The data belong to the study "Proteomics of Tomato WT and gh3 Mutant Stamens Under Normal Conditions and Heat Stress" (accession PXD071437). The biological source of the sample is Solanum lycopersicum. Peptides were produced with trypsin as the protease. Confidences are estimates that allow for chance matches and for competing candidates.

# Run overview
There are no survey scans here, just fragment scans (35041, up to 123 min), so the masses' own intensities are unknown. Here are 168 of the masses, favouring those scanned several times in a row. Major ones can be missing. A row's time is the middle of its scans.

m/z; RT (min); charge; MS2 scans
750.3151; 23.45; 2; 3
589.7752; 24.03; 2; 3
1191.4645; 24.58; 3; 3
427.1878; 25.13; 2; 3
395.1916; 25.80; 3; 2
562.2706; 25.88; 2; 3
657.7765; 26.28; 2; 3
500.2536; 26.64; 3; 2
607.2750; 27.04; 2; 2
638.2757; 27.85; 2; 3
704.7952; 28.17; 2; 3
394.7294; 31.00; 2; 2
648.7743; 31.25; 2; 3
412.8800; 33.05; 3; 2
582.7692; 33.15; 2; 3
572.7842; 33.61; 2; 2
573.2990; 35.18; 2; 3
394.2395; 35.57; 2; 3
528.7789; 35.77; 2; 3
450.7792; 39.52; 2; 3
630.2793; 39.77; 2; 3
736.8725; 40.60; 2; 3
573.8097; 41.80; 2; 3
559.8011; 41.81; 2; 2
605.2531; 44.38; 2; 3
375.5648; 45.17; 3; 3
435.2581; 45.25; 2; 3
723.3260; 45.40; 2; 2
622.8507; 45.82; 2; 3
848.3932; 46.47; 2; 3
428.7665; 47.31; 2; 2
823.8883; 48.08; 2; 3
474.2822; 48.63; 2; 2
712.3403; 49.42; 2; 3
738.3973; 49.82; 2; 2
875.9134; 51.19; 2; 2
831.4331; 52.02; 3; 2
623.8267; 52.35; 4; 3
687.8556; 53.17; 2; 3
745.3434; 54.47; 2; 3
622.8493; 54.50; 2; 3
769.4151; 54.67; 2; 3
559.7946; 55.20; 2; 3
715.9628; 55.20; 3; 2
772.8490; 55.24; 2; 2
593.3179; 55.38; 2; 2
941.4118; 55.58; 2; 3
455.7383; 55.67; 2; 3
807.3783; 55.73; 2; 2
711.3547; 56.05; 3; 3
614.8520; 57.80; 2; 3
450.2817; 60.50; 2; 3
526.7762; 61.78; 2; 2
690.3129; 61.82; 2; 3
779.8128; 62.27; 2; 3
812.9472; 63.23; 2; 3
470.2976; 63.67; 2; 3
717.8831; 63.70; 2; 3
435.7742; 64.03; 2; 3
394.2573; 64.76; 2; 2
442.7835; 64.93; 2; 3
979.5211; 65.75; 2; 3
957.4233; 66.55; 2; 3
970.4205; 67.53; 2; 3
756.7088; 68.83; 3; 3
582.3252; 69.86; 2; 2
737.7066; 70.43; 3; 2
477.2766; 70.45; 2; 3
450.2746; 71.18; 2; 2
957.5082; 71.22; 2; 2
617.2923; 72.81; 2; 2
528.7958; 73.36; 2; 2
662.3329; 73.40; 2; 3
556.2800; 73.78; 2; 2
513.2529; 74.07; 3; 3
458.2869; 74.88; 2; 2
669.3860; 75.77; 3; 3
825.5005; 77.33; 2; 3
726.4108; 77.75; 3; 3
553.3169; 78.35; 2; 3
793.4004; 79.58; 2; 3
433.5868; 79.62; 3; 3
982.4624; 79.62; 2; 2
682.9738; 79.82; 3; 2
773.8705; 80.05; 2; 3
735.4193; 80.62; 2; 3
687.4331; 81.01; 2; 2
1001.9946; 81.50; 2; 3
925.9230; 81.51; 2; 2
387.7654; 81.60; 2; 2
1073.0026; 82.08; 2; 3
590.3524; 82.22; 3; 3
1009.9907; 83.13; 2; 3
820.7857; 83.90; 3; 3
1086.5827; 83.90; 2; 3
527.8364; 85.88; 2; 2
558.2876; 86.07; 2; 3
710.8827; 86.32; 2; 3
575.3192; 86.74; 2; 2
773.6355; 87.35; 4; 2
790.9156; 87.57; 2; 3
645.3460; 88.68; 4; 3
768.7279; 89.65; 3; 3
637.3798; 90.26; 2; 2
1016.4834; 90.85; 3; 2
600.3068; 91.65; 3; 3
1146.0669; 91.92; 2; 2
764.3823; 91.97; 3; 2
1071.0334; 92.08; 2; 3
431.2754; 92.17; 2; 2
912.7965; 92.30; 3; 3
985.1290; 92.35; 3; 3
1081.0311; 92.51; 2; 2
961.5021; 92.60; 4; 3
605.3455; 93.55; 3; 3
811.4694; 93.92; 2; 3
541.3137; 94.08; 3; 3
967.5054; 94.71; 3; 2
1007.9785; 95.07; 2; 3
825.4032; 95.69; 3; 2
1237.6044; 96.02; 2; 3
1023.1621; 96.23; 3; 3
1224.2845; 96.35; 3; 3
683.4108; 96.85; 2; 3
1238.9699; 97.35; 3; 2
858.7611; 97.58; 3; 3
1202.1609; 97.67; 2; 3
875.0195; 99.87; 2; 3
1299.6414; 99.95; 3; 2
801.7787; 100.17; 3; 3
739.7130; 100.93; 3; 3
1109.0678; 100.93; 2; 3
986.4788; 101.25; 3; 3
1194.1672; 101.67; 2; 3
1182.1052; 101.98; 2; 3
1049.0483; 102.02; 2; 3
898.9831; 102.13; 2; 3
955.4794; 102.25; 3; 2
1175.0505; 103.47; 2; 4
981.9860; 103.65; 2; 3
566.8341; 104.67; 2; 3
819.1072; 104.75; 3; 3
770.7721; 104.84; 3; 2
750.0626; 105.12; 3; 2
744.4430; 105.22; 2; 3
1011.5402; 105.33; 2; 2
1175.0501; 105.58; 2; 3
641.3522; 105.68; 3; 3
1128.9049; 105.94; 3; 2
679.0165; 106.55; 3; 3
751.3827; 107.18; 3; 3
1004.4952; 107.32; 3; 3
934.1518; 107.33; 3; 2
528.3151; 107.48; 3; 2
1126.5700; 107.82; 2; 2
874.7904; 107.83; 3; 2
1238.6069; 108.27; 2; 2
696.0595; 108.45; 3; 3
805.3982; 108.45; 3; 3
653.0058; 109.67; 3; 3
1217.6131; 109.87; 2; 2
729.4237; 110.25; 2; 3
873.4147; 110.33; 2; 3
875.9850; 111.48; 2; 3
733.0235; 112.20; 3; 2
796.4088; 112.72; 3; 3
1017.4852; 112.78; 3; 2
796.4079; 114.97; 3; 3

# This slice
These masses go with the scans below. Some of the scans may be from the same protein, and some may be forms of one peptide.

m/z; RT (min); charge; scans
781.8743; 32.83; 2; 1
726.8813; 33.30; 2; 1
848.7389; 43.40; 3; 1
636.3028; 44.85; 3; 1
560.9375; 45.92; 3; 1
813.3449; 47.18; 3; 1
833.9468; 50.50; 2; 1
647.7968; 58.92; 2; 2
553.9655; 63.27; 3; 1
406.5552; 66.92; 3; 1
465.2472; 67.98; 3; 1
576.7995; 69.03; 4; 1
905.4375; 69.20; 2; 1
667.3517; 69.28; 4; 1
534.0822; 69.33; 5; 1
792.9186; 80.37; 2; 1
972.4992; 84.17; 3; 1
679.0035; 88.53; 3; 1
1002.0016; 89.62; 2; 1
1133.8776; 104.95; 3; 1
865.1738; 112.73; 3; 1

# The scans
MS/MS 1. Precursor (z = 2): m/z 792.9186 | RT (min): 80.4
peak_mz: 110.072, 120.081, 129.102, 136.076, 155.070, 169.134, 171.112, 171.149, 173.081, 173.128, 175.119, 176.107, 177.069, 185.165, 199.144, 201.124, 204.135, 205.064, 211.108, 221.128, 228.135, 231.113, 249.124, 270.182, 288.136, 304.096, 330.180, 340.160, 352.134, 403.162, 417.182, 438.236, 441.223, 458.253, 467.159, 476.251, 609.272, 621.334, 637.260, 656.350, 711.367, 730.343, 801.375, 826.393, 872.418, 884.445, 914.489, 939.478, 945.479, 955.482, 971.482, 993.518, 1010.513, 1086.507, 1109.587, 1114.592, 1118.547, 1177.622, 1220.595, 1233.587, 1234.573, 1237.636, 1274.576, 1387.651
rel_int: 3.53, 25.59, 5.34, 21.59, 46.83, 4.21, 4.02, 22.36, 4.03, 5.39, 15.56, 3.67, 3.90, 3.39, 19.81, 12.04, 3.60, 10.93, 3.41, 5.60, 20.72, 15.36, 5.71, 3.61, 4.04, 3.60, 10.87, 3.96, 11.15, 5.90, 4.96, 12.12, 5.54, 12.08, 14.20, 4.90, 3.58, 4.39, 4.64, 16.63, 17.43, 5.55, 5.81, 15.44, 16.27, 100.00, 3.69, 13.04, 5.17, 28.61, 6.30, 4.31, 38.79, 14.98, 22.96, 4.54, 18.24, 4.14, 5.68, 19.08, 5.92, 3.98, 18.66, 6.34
Peptide: FTVQVALDSSVGSFK (0.99)
From: a variant or close relative of Uncharacterized protein (LOC101265008, A0A3Q7FI77)
Annotation: y10 1010.513 | imm F 120.081 | y11 1109.587 | y7 711.367 | y8 826.393 | b2-H2O 231.113 | y9 939.478 | y4 438.236 | b3-H2O 330.180 | b2 249.124 | a2 221.128 | y1-H2O 129.102 | b4 476.251 | y12 1237.636
Likely also present: M[Oxidation]GFDYAPMPTPWR (2+, m/z 792.85): y1 175.119 | b2 205.064 | b3 352.134 | y3 458.253 | b4 467.159 | y5 656.350 | y7 884.445 | y8 955.482 | y9 1118.547

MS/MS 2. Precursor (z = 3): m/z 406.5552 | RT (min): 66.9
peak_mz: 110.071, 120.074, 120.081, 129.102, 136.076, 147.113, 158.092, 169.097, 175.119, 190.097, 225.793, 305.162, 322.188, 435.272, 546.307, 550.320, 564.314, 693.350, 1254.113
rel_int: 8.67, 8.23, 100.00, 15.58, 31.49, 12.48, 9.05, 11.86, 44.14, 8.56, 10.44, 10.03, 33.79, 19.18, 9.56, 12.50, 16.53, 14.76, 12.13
Peptide: DKPAIEEIFR (0.98)
From: UDP-glucose 4-epimerase (LOC101254509, A0A3Q7HUH9)
Annotation: imm F 120.081 | y1 175.119 | y2 322.188 | y3 435.272 | y4 564.314 | int(PA) 169.097 | y2-NH3 305.162 | y4-H2O 546.307 | y1-NH3 158.092

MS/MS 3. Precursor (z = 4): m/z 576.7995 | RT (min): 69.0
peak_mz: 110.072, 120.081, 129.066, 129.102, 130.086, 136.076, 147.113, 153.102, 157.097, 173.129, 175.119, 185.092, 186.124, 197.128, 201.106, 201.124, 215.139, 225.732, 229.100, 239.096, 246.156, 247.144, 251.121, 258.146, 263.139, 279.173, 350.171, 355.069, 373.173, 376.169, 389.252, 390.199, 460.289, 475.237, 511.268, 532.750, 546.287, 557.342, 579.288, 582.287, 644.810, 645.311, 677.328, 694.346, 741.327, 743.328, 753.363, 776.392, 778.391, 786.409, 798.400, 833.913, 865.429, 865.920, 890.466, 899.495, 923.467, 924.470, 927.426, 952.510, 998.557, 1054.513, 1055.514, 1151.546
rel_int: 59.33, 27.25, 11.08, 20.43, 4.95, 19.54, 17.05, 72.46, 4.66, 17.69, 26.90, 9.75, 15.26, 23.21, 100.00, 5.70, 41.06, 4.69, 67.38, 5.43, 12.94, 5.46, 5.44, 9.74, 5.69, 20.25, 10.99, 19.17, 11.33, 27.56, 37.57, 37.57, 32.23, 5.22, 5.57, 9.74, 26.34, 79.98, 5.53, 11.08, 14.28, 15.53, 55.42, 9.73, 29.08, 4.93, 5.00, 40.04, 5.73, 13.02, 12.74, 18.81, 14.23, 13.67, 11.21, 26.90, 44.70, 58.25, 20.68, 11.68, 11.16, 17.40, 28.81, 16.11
Peptide: EIMDRNPELAHVLNDPATLR (0.90)
From: Uncharacterized protein (LOC101265008, A0A3Q7FI77)
Annotation: y5 557.342 | imm H 110.072 | a2 215.139 | y3 389.252 | y4 460.289 | y1 175.119 | y8 899.495 | y5(2+) 279.173 | b10-H2O 1151.546 | b11-H2O(2+) isotope 645.311 | y3-H2O(2+) 186.124 | b11-H2O(2+) 644.810 | b15-H2O(2+) 865.429 | b15-NH3(2+) 865.920 | y7 786.409 | y9 998.557 | b12-H2O(2+) 694.346

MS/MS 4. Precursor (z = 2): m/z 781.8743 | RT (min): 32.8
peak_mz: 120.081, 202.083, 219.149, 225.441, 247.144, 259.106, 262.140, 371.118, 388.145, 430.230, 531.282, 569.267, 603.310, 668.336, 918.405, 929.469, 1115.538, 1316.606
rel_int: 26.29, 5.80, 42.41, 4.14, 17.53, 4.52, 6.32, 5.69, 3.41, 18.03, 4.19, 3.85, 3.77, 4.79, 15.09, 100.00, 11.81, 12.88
Peptide: FVSNGEPGTAQNVDK (0.90)
From: Peroxisomal membrane protein 11C (LOC101261748, A0A3Q7EKI8)
Annotation: y9 929.469 | a2 219.149 | imm F 120.081 | b2 247.144 | y13 1316.606 | y11 1115.538 | y2 262.140 | int(SN) 202.083 | int(SNG) 259.106 | int(PGTAQN) 569.267 | y5 603.310 | int(SNGE) 388.145

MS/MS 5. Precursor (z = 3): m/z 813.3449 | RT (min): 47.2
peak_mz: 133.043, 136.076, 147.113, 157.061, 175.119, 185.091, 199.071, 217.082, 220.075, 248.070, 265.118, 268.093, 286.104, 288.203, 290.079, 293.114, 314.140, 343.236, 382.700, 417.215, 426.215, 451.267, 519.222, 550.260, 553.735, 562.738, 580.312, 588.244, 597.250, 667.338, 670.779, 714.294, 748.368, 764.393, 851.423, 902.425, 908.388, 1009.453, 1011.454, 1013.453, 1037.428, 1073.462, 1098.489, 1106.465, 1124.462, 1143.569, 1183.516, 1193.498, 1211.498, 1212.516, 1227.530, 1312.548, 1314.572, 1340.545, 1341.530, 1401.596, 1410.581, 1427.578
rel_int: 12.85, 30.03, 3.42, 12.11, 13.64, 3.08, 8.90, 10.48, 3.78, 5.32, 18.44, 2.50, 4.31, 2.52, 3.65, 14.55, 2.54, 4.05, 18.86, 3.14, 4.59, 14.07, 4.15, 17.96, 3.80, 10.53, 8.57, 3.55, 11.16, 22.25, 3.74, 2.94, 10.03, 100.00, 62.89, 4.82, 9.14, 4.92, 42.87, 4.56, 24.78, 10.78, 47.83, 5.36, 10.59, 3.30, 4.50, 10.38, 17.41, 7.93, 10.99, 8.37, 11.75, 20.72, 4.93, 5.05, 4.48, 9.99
Peptide: YETRPTC[Carbamidomethyl]ESSESC[Carbamidomethyl]SPSEYLR (0.99)
From: Endoplasmic reticulum transmembrane protein (LOC101267983, A0A3Q7GRK9)
Annotation: y6 764.393 | y7 851.423 | y9 1098.489 | y8 1011.454 | imm Y 136.076 | b8 1037.428 | y5 667.338 | b11 1340.545 | y6(2+) 382.700 | a2 265.118 | b4 550.260 | b10 1211.498 | b2 293.114 | y3 451.267 | y1 175.119 | imm C(cam) 133.043 | y11 1314.572 | b10-H2O(2+) 597.250 | y10 1227.530 | y18(2+) 1073.462 | b9 1124.462 | b9(2+) 562.738 | int(ES) 217.082 | b10-H2O 1193.498 | b6 748.368 | b12 1427.578 | b7 908.388 | int(ES-H2O) 199.071 | y4 580.312 | a11 1312.548 | b9-H2O 1106.465 | int(SC[Carbamidomethyl]) 248.070 | y12 1401.596 | y7(2+) 426.215 | b8(2+) 519.222 | b9-H2O(2+) 553.735 | int(SC[Carbamidomethyl]-CO) 220.075 | b11(2+) 670.779 | int(C[Carbamidomethyl]E) 290.079 | y7-H2O(2+) 417.215 | int(SP) 185.091 | b12(2+) 714.294 | y2 288.203

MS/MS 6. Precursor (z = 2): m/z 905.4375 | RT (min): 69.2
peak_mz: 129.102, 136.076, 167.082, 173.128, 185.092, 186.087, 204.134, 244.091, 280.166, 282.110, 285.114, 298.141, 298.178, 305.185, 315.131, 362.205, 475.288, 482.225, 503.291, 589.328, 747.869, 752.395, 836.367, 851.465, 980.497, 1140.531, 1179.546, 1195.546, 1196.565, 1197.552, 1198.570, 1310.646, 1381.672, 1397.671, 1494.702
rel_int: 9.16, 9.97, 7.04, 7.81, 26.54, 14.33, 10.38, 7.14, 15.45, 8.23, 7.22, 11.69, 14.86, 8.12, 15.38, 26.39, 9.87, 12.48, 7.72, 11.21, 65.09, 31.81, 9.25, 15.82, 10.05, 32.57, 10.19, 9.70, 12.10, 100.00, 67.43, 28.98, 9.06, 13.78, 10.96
Peptide: LSDPSIGC[Carbamidomethyl]EVYNLGTGK (0.99)
From: UDP-glucose 4-epimerase (LOC101254509, A0A3Q7HUH9)
Annotation: y11 1197.552 | y14(2+) 747.869 | y10 1140.531 | y7 752.395 | y12 1310.646 | int(PS) 185.092 | y4 362.205 | y8 851.465 | int(PSI-H2O) 280.166 | int(PSI) 298.178 | y13 1397.671 | b5-H2O 482.225 | b3-H2O 298.141 | y6 589.328 | y14 1494.702 | y2 204.134 | y11-H2O 1179.546 | y9 980.497 | imm Y 136.076 | y5 475.288 | y1-H2O 129.102 | y3 305.185 | a2 173.128 | int(PS-H2O) 167.082

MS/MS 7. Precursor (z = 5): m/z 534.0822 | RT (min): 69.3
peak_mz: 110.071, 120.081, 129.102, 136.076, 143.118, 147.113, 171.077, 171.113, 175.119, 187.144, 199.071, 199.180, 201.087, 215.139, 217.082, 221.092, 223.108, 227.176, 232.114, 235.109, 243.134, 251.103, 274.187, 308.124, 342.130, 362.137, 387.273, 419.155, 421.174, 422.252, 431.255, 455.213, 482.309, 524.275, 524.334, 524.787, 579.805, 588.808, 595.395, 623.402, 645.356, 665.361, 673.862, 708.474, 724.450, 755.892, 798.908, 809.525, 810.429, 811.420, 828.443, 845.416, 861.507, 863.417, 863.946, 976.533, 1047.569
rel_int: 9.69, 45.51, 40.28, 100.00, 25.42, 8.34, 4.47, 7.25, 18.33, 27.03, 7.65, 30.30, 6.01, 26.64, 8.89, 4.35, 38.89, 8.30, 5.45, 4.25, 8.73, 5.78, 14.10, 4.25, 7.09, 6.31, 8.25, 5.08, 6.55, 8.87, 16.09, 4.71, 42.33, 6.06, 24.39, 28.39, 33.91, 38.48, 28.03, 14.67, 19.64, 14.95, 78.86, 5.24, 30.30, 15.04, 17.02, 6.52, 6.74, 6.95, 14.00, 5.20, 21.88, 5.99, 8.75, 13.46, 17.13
Peptide: ILKDEQTLESYGLEADHTVHLVR (0.99)
From: Uncharacterized protein (LOC101265008, A0A3Q7FI77)
Annotation: imm Y 136.076 | y12(2+) 673.862 | int(SY-CO) 223.108 | y10(2+) 588.808 | y10-H2O(2+) 579.805 | a2 199.180 | y6 724.450 | int(TL-CO) 187.144 | int(TL) 215.139 | int(GL-CO) 143.118 | y4 524.334 | y7 861.507 | y11(2+) 645.356 | y1 175.119 | y9 1047.569 | y14(2+) 798.908 | y7(2+) 431.255 | y12-NH3(2+) 665.361 | y5 623.402 | y2 274.187 | b7 828.443 | y8 976.533 | imm H 110.071 | int(ES) 217.082 | y7-H2O(2+) 422.252 | int(LE) 243.134 | b2 227.176 | y3 387.273 | int(ES-H2O) 199.071 | int(GL) 171.113 | b7-NH3 811.420 | b7-H2O 810.429 | int(EA) 201.087 | y15(2+) 863.417 | int(SY) 251.103 | int(YG) 221.092 | int(SYG) 308.124

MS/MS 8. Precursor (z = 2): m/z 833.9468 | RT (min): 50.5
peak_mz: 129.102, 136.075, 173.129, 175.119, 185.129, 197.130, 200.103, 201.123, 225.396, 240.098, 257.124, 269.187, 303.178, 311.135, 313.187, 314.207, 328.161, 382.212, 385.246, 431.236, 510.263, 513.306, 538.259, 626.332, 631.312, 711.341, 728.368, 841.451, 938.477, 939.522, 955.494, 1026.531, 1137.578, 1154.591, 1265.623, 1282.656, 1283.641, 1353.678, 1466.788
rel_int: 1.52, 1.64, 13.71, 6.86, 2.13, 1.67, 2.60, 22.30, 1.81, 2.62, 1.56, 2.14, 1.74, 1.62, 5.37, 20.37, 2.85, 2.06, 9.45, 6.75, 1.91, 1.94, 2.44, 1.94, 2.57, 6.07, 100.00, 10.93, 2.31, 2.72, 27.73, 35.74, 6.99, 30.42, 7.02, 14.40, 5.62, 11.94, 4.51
Peptide: SILAQQANIPAEQQR (0.99)
From: Uncharacterized protein (LOC101265008, A0A3Q7FI77)
Annotation: y6 728.368 | y9 1026.531 | y10 1154.591 | y8 955.494 | b2 201.123 | b3 314.207 | y11 1282.656 | a2 173.129 | y12 1353.678 | y7 841.451 | b4 385.246 | y11-NH3 1265.623 | y1 175.119 | y3 431.236 | y6-NH3 711.341 | int(LAQ) 313.187 | int(AQQ) 328.161 | b9 939.522 | int(AQ) 200.103 | y5 631.312 | y8-NH3 938.477 | int(LA) 185.129 | b5 513.306 | y2 303.178 | int(QQ) 257.124

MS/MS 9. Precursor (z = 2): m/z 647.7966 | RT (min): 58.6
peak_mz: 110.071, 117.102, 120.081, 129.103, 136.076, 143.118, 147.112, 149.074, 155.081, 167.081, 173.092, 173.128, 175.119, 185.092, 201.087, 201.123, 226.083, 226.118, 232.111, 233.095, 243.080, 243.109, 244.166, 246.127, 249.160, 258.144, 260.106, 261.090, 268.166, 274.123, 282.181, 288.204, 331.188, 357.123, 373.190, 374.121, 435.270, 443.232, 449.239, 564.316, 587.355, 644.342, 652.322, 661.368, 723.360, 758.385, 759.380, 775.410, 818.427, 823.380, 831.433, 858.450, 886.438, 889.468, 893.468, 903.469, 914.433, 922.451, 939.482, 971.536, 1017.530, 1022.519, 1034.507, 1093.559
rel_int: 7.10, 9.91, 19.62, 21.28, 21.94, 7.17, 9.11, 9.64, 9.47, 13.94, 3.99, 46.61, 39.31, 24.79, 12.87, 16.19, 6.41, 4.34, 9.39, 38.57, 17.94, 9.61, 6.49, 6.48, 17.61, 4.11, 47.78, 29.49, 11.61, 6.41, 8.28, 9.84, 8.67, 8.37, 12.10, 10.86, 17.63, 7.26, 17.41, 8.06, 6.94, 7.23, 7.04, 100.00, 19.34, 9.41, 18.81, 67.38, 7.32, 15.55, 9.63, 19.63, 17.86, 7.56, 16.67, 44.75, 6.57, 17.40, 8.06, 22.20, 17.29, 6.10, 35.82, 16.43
Peptide: EMMQNPEFIR (0.99)
From: Uncharacterized protein (LOC101265008, A0A3Q7FI77)
Annotation: y5 661.368 | y6 775.410 | int(MQ) 260.106 | y7 903.469 | y1 175.119 | a2 233.095 | y8 1034.507 | b2 261.090 | imm F 120.081 | b2-H2O 243.080 | y7-NH3 886.438 | y3 435.270 | b3-H2O 374.121 | y2 288.204 | int(QN) 243.109 | y6-NH3 758.385 | int(MQ-CO) 232.111 | y5(2+) 331.188 | y4 564.316 | y7-H2O(2+) 443.232 | y5-NH3 644.342

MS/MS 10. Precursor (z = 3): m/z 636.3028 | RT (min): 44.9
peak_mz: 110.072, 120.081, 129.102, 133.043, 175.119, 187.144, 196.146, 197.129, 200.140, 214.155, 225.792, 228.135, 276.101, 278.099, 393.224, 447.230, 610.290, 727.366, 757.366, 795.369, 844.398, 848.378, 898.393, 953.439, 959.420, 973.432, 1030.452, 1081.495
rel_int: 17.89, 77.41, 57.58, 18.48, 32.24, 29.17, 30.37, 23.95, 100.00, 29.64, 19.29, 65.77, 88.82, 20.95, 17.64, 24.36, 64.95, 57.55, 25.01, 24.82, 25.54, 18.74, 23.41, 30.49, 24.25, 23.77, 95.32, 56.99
Peptide: unknown

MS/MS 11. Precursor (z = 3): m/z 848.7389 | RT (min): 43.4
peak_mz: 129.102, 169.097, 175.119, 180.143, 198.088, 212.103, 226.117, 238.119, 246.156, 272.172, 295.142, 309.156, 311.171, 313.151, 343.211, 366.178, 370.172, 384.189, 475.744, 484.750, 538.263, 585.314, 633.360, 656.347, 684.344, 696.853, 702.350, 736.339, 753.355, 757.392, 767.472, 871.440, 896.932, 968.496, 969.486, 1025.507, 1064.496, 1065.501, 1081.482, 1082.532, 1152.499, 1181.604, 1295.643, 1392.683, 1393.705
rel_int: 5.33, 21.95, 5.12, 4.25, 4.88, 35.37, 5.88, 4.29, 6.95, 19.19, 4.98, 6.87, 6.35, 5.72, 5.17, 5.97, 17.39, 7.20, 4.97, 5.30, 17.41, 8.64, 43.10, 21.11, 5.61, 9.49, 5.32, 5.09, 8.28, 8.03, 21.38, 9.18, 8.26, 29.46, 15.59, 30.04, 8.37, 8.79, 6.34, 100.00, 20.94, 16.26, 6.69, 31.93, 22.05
Peptide: GSAPAPSANPAC[Carbamidomethyl]APNVGGPNTAQNAPR (0.99)
From: Uncharacterized protein (LOC101265008, A0A3Q7FI77)
Annotation: y11 1082.532 | int(NP) 212.103 | y14 1392.683 | y10 1025.507 | y9 968.496 | int(AP) 169.097 | y6 656.347 | b13 1152.499 | y2 272.172 | int(PAPSAN) 538.263 | int(PSAN) 370.172 | y12 1181.604 | y14(2+) 696.853 | y8 871.440 | y11-NH3 1065.501 | y5 585.314 | b9 753.355 | y7 757.392 | b5 384.189 | y13 1295.643 | int(PNV) 311.171 | b12 1081.482 | b5-H2O 366.178 | b4 313.151 | y9(2+) 484.750 | y3 343.211 | y1 175.119 | b9-NH3 736.339 | b4-H2O 295.142 | y9-H2O(2+) 475.744 | b3-H2O 198.088

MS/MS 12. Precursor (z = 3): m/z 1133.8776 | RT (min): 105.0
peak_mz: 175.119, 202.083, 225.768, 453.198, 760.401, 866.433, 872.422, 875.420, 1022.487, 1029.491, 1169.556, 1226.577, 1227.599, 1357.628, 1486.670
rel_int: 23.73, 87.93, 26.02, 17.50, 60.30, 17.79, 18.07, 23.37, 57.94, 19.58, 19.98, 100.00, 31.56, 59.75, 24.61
Peptide: SNVPPEELYATQLTQLQEMGFFDTQENIR as its M+1 isotope (0.85); or something else (0.15)
From: Uncharacterized protein (LOC101265008, A0A3Q7FI77)
Annotation: y10 1226.577 | b2 202.083 | y6 760.401 | y11 1357.628 | y8 1022.487 | y12 1486.670 | y1 175.119 | y7 875.420 | y9 1169.556 | b9 1029.491 | b8 866.433 | int(PPEE) 453.198

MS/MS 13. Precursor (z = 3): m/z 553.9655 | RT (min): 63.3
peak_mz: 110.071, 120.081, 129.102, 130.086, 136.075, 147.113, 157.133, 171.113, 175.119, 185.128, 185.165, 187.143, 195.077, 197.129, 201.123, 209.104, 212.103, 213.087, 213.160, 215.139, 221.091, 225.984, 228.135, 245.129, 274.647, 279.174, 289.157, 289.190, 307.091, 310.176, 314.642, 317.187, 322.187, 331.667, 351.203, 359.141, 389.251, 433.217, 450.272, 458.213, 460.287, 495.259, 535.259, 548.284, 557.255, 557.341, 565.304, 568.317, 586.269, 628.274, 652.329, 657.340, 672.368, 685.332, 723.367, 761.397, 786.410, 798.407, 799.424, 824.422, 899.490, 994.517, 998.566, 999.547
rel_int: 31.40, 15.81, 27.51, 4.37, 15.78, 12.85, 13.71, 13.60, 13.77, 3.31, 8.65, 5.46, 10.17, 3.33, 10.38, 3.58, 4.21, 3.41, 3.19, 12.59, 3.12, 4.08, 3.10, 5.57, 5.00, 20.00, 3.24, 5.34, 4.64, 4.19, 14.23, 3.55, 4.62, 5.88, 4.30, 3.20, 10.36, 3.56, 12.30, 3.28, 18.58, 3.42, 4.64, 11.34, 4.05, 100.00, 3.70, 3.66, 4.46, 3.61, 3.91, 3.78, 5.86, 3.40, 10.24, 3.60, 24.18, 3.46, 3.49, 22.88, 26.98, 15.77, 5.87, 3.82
Against scan 3, this peptide measures about 644.29 Da lighter. The peaks in common include scan 3's y1, y3, y4, y5, y5(2+), y7, y8 and y9.
Peptide: NPELAHVLNDPATLR (0.99)
From: Uncharacterized protein (LOC101265008, A0A3Q7FI77)
Annotation: y5 557.341 | imm H 110.071 | y8 899.490 | y7 786.410 | y5(2+) 279.174 | y4 460.287 | y1 175.119 | int(LA-CO) 157.133 | int(TL) 215.139 | prec-NH3(3+) 548.284 | y3 389.251 | b2-NH3 195.077 | int(VL-CO) 185.165 | b6(2+) 331.667 | y9 998.566 | y6 672.368 | int(TL-CO) 187.143 | int(LAH) 322.187 | b2 212.103 | y10(2+) 568.317 | b7 761.397 | int(AH) 209.104 | int(DP) 213.087 | int(TL-H2O) 197.129 | int(LA) 185.128 | int(VL) 213.160 | int(LN) 228.135

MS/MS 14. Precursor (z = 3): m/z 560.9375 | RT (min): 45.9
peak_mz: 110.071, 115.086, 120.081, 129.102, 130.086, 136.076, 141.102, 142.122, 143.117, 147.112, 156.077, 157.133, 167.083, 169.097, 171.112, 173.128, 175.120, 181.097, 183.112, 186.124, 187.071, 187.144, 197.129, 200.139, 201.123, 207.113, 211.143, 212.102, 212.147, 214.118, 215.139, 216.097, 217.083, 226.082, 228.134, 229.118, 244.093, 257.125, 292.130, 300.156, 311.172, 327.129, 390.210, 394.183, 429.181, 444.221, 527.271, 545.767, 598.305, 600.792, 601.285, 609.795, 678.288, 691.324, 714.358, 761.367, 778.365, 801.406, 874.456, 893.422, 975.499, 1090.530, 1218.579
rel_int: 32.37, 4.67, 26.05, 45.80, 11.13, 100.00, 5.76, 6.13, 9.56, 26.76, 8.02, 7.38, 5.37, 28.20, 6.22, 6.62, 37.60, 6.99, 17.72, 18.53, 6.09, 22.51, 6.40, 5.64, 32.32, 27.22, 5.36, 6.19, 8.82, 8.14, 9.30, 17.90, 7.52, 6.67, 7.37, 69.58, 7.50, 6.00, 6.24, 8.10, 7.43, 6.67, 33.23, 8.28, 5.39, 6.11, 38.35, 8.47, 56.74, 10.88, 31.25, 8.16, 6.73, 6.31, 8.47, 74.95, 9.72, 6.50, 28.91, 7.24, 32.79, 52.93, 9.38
Peptide: IDAYQDTLYAHSQR (0.99)
From: Pectinesterase 2.1 (PME2.1, P09607) (or a close relative)
Annotation: imm Y 136.076 | y6 761.367 | b2 229.118 | y5 598.305 | y9 1090.530 | y4 527.271 | y1 175.120 | y3 390.210 | y8 975.499 | imm H 110.071 | a2 201.123 | y10-NH3(2+) 601.285 | y7 874.456 | int(TL-CO) 187.144 | int(SQ) 216.097 | y10-H2O(2+) 600.792 | y10 1218.579 | int(TL) 215.139 | y9(2+) 545.767 | y10(2+) 609.795 | b3 300.156 | int(DT) 217.083 | int(QD) 244.093 | int(TL-H2O) 197.129 | y11(2+) 691.324 | int(YQ) 292.130 | int(DA) 187.071

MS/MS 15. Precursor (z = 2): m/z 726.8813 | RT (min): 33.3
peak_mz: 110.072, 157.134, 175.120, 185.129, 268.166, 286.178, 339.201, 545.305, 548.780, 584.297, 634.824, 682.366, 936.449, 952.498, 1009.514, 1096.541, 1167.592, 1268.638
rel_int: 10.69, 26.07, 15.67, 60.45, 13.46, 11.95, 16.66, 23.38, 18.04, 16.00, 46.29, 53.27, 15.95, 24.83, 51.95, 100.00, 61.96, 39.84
Peptide: ALTASGGNVHAAVER (0.99)
From: Uncharacterized protein (LOC101265008, A0A3Q7FI77)
Annotation: y11 1096.541 | y12 1167.592 | b2 185.129 | y6 682.366 | y10 1009.514 | y13(2+) 634.824 | y13 1268.638 | a2 157.134 | y9 952.498 | y5 545.305 | y11(2+) 548.780 | b4-H2O 339.201 | y12(2+) 584.297 | y1 175.120 | b3-H2O 268.166 | b3 286.178 | imm H 110.072

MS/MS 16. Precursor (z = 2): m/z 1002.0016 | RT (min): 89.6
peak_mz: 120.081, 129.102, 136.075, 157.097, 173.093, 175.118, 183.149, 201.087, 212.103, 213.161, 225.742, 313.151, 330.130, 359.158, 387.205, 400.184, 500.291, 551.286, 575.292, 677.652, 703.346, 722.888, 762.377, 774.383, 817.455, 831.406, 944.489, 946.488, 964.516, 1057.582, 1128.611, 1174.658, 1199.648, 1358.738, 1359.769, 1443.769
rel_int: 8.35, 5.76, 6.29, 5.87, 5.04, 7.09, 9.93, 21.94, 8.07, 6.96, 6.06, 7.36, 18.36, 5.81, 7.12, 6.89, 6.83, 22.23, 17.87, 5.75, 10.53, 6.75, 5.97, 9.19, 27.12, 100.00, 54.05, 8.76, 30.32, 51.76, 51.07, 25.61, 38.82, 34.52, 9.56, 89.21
Peptide: SDVGSNPFAALLGAQGTGQGR (0.99)
From: a variant or close relative of Uncharacterized protein (LOC101265008, A0A3Q7FI77)
Annotation: y9 831.406 | y15 1443.769 | y10 944.489 | y11 1057.582 | y12 1128.611 | y13 1199.648 | y6 575.292 | y7 703.346 | y8 774.383 | imm F 120.081 | int(NP) 212.103 | int(PFAA) 387.205 | y1 175.118 | int(VG) 157.097 | b4 359.158 | int(VG-CO) 129.102

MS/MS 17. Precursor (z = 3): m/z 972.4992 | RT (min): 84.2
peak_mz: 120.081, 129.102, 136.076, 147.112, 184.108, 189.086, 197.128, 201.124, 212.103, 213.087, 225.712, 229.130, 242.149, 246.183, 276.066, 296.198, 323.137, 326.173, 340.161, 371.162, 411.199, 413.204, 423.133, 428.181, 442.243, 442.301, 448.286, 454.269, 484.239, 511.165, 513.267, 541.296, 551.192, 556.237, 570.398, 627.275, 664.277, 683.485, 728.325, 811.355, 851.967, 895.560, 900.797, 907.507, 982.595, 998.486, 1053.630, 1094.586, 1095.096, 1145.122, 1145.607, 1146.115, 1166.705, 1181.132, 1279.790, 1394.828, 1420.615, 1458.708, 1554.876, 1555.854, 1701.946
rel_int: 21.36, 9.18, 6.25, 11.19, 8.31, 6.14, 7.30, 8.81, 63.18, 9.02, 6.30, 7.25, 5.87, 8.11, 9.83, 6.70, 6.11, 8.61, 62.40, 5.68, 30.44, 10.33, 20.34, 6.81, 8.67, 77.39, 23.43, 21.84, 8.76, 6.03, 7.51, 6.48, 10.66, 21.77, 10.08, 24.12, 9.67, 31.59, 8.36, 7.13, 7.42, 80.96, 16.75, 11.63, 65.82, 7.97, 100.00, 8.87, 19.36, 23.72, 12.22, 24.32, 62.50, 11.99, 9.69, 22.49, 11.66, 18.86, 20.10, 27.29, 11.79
Peptide: TDPNQATGTSIQFC[Carbamidomethyl]DIIASPDLKPVVK (0.99)
From: Pectinesterase 2.1 (PME2.1, P09607)
Annotation: y10 1053.630 | y8 895.560 | y4 442.301 | y9 982.595 | int(PN) 212.103 | y11 1166.705 | int(PNQ) 340.161 | y6 683.485 | int(PNQA) 411.199 | b6 627.275 | y21(2+) 1145.122 | y8(2+) 448.286 | y13 1394.828 | int(PDLK) 454.269 | b5 556.237 | imm F 120.081 | int(FC[Carbamidomethyl]D) 423.133 | y14 1554.876 | y20(2+) isotope 1095.096 | y15 1701.946 | y1 147.112 | int(QFC[Carbamidomethyl]D) 551.192 | int(SPDL) 413.204 | y5 570.398 | int(C[Carbamidomethyl]D) 276.066 | y12 1279.790 | y1-H2O 129.102 | int(DP) 213.087 | y20(2+) 1094.586 | int(SI) 201.124 | int(PDL) 326.173 | b7 728.325 | int(PN-CO) 184.108 | y2 246.183 | int(PV) 197.128 | b4 428.181 | int(PVV) 296.198 | a2 189.086 | int(IQ) 242.149

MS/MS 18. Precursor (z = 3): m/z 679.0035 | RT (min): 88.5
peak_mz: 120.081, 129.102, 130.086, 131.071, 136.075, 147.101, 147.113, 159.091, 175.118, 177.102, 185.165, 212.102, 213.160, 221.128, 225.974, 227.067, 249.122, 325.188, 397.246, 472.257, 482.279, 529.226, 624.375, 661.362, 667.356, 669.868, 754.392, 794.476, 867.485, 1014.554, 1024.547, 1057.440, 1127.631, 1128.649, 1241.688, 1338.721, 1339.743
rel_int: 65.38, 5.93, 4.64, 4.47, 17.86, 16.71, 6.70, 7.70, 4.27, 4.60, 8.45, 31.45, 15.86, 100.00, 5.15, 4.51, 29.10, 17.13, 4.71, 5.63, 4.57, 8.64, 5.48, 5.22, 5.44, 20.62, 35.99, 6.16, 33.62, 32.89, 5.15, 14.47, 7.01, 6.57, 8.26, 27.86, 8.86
Peptide: TFEDGFPNLFISNAHGIR (0.99)
From: Ribose-phosphate pyrophosphokinase N-terminal domain-containing protein (A0A3Q7G2R5)
Annotation: a2 221.128 | imm F 120.081 | y7 754.392 | y8 867.485 | y9 1014.554 | int(PN) 212.102 | b2 249.122 | y12 1338.721 | y12(2+) 669.868 | int(PNL) 325.188 | y11 1241.688 | y10 1127.631 | int(FPNL) 472.257 | y6 667.356 | y12-NH3(2+) 661.362 | y4 482.279 | y1 175.118

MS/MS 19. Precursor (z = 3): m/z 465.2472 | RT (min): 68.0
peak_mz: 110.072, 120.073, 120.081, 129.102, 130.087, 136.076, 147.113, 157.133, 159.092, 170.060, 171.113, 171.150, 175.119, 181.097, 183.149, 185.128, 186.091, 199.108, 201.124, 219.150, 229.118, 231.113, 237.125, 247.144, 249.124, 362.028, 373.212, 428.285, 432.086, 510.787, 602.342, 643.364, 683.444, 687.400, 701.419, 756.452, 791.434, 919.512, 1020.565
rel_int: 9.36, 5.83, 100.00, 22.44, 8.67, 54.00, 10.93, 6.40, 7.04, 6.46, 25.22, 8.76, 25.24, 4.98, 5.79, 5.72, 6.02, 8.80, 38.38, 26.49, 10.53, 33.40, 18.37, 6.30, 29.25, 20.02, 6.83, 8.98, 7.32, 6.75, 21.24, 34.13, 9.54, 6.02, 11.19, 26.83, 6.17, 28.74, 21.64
Peptide: EFPTYLGRPWK (0.99)
From: Pectinesterase 2.1 (PME2.1, P09607) (or a close relative)
Annotation: imm F 120.081 | imm Y 136.076 | y5 643.364 | a2 249.124 | y7 919.512 | y6 756.452 | int(LG) 171.113 | y1-H2O 129.102 | y8 1020.565 | y1 147.113 | int(PT) 199.108 | y1-NH3 130.087 | imm W 159.092 | y9(3+) 373.212 | y8(2+) 510.787 | int(PT-H2O) 181.097

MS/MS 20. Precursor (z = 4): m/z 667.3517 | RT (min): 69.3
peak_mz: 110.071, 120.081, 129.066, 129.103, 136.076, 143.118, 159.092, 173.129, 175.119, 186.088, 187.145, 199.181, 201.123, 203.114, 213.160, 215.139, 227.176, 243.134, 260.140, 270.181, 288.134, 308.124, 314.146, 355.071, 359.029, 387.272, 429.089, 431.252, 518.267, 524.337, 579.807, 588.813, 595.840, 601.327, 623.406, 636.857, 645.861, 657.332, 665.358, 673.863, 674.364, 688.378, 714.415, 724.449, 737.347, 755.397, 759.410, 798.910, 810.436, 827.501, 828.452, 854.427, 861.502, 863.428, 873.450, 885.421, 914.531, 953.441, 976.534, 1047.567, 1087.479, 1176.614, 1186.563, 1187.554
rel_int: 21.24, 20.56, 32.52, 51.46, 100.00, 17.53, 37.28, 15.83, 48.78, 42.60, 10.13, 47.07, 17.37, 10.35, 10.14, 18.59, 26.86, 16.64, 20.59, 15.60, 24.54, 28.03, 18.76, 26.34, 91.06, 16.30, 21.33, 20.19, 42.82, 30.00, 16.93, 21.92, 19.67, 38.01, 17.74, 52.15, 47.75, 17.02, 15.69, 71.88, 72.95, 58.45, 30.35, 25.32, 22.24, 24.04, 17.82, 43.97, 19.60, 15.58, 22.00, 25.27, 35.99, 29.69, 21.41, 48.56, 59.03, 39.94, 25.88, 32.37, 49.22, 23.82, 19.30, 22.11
Same neutral mass as scan 7, at another charge and at about the same time. Recurring here: scan 7's y7, y7(2+), y8, y9, y10(2+), y12(2+), y14(2+) and y15(2+).
Peptide: ILKDEQTLESYGLEADHTVHLVR (0.99)
From: Uncharacterized protein (LOC101265008, A0A3Q7FI77)
Annotation: imm Y 136.076 | y12(2+) isotope 674.364 | y12(2+) 673.863 | y1 175.119 | a2 199.181 | y14(2+) 798.910 | y7 861.502 | y9 1047.567 | y4 524.337 | y15(2+) 863.428 | int(SYG) 308.124 | b2 227.176 | y8 976.534 | y6 724.449 | y15-H2O(2+) 854.427 | y13(2+) 755.397 | y10 1176.614 | b7 828.452 | y10(2+) 588.813 | imm H 110.071 | y7(2+) 431.252 | b7-H2O 810.436 | y5 623.406 | y10-H2O(2+) 579.807 | y3 387.272 | y12-NH3(2+) 665.358

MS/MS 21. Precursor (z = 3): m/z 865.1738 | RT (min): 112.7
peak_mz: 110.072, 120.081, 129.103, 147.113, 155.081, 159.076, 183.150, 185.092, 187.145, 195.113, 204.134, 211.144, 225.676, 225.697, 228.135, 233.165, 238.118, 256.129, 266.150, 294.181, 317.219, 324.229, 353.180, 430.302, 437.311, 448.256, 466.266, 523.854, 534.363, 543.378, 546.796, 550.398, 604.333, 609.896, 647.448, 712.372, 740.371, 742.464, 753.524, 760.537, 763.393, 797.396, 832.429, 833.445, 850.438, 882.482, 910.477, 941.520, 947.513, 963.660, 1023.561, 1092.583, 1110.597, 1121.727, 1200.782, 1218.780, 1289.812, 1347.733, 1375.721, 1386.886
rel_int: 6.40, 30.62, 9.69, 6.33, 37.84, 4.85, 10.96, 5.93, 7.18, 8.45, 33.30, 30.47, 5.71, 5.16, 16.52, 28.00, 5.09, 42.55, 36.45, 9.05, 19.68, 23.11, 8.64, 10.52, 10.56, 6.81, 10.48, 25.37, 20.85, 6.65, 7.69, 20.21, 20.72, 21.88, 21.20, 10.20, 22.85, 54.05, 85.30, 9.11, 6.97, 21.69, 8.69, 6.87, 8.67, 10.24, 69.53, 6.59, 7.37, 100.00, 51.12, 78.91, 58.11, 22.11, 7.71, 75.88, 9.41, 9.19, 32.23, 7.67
Peptide: FINDLHGLISPPAPGTPLPLILLGK (0.99)
From: Peroxisomal membrane protein 11C (LOC101261748, A0A3Q7EKI8)
Annotation: y9 963.660 | y7 753.524 | b10-H2O 1092.583 | y12 1218.780 | b8 910.477 | b10 1110.597 | y15(2+) 742.464 | b9 1023.561 | int(PGT) 256.129 | int(PG) 155.081 | int(PPA) 266.150 | y2 204.134 | b13 1375.721 | imm F 120.081 | int(PL) 211.144 | a2 233.165 | y10-H2O(2+) 523.854 | int(LPL) 324.229 | b6 740.371 | y11 1121.727 | y12(2+) 609.896 | b7 797.396 | int(PLPLIL) 647.448 | int(PLPLI) 534.363 | b11(2+) 604.333 | int(PLILL) 550.398 | y3 317.219 | int(IN) 228.135 | int(PL-CO) 183.150 | int(LPLI) 437.311 | y4 430.302 | int(PGTPL) 466.266 | a8 882.482 | a6 712.372 | y1-H2O 129.103 | y13 1289.812 | a13 1347.733 | int(SPPA) 353.180 | int(PP) 195.113 | y12-H2O 1200.782 | b10-H2O(2+) 546.796 | imm H 110.072 | y1 147.113 | int(SP) 185.092 | int(PGT-H2O) 238.118 | int(GT) 159.076

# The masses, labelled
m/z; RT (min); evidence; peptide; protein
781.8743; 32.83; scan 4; FVSNGEPGTAQNVDK; Peroxisomal membrane protein 11C (A0A3Q7EKI8)
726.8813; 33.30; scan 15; ALTASGGNVHAAVER; Uncharacterized protein (A0A3Q7FI77)
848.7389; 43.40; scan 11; GSAPAPSANPAC[Carbamidomethyl]APNVGGPNTAQNAPR; Uncharacterized protein (A0A3Q7FI77)
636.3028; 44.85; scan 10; unknown; -
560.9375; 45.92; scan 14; IDAYQDTLYAHSQR; PME2.1 (or a close relative)
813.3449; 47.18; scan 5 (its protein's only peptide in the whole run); YETRPTC[Carbamidomethyl]ESSESC[Carbamidomethyl]SPSEYLR; Endoplasmic reticulum transmembrane protein (A0A3Q7GRK9) (rests on one peptide)
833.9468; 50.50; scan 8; SILAQQANIPAEQQR; Uncharacterized protein (A0A3Q7FI77)
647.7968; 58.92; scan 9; EMMQNPEFIR; Uncharacterized protein (A0A3Q7FI77)
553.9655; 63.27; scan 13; NPELAHVLNDPATLR; Uncharacterized protein (A0A3Q7FI77)
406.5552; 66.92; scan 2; DKPAIEEIFR; UDP-glucose 4-epimerase (A0A3Q7HUH9)
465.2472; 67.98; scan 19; EFPTYLGRPWK; PME2.1 (or a close relative)
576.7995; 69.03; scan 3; EIMDRNPELAHVLNDPATLR; Uncharacterized protein (A0A3Q7FI77)
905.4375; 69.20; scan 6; LSDPSIGC[Carbamidomethyl]EVYNLGTGK; UDP-glucose 4-epimerase (A0A3Q7HUH9)
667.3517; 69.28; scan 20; ILKDEQTLESYGLEADHTVHLVR; Uncharacterized protein (A0A3Q7FI77)
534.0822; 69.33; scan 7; ILKDEQTLESYGLEADHTVHLVR; Uncharacterized protein (A0A3Q7FI77)
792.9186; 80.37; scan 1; FTVQVALDSSVGSFK; a variant or close relative of Uncharacterized protein (A0A3Q7FI77)
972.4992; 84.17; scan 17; TDPNQATGTSIQFC[Carbamidomethyl]DIIASPDLKPVVK; PME2.1
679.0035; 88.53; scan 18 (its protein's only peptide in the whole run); TFEDGFPNLFISNAHGIR; Ribose-phosphate pyrophosphokinase N-terminal domain-containing protein (A0A3Q7G2R5) (rests on one peptide)
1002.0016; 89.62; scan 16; SDVGSNPFAALLGAQGTGQGR; a variant or close relative of Uncharacterized protein (A0A3Q7FI77)
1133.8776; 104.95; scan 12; SNVPPEELYATQLTQLQEMGFFDTQENIR as its M+1 isotope; Uncharacterized protein (A0A3Q7FI77)
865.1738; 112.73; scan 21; FINDLHGLISPPAPGTPLPLILLGK; Peroxisomal membrane protein 11C (A0A3Q7EKI8)

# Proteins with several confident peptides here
- Scans 1, 3, 7, 8, 9, 11, 12, 13, 15, 16 and 20: 10 peptides of Uncharacterized protein (LOC101265008, A0A3Q7FI77) or of its close relatives.
- Scans 2 and 6: 2 peptides of UDP-glucose 4-epimerase (LOC101254509, A0A3Q7HUH9). These scans cover residues 66-75 and 254-270 of its 351 residues.
- Scans 4 and 21: 2 peptides of Peroxisomal membrane protein 11C (LOC101261748, A0A3Q7EKI8). These scans cover residues 37-51 and 65-89 of its 235 residues.
- Scans 14, 17 and 19: 3 peptides of Pectinesterase 2.1 (PME2.1, P09607). These scans cover residues 360-373 and 420-457 of its 550 residues. 2 of the peptides could also come from a close relative.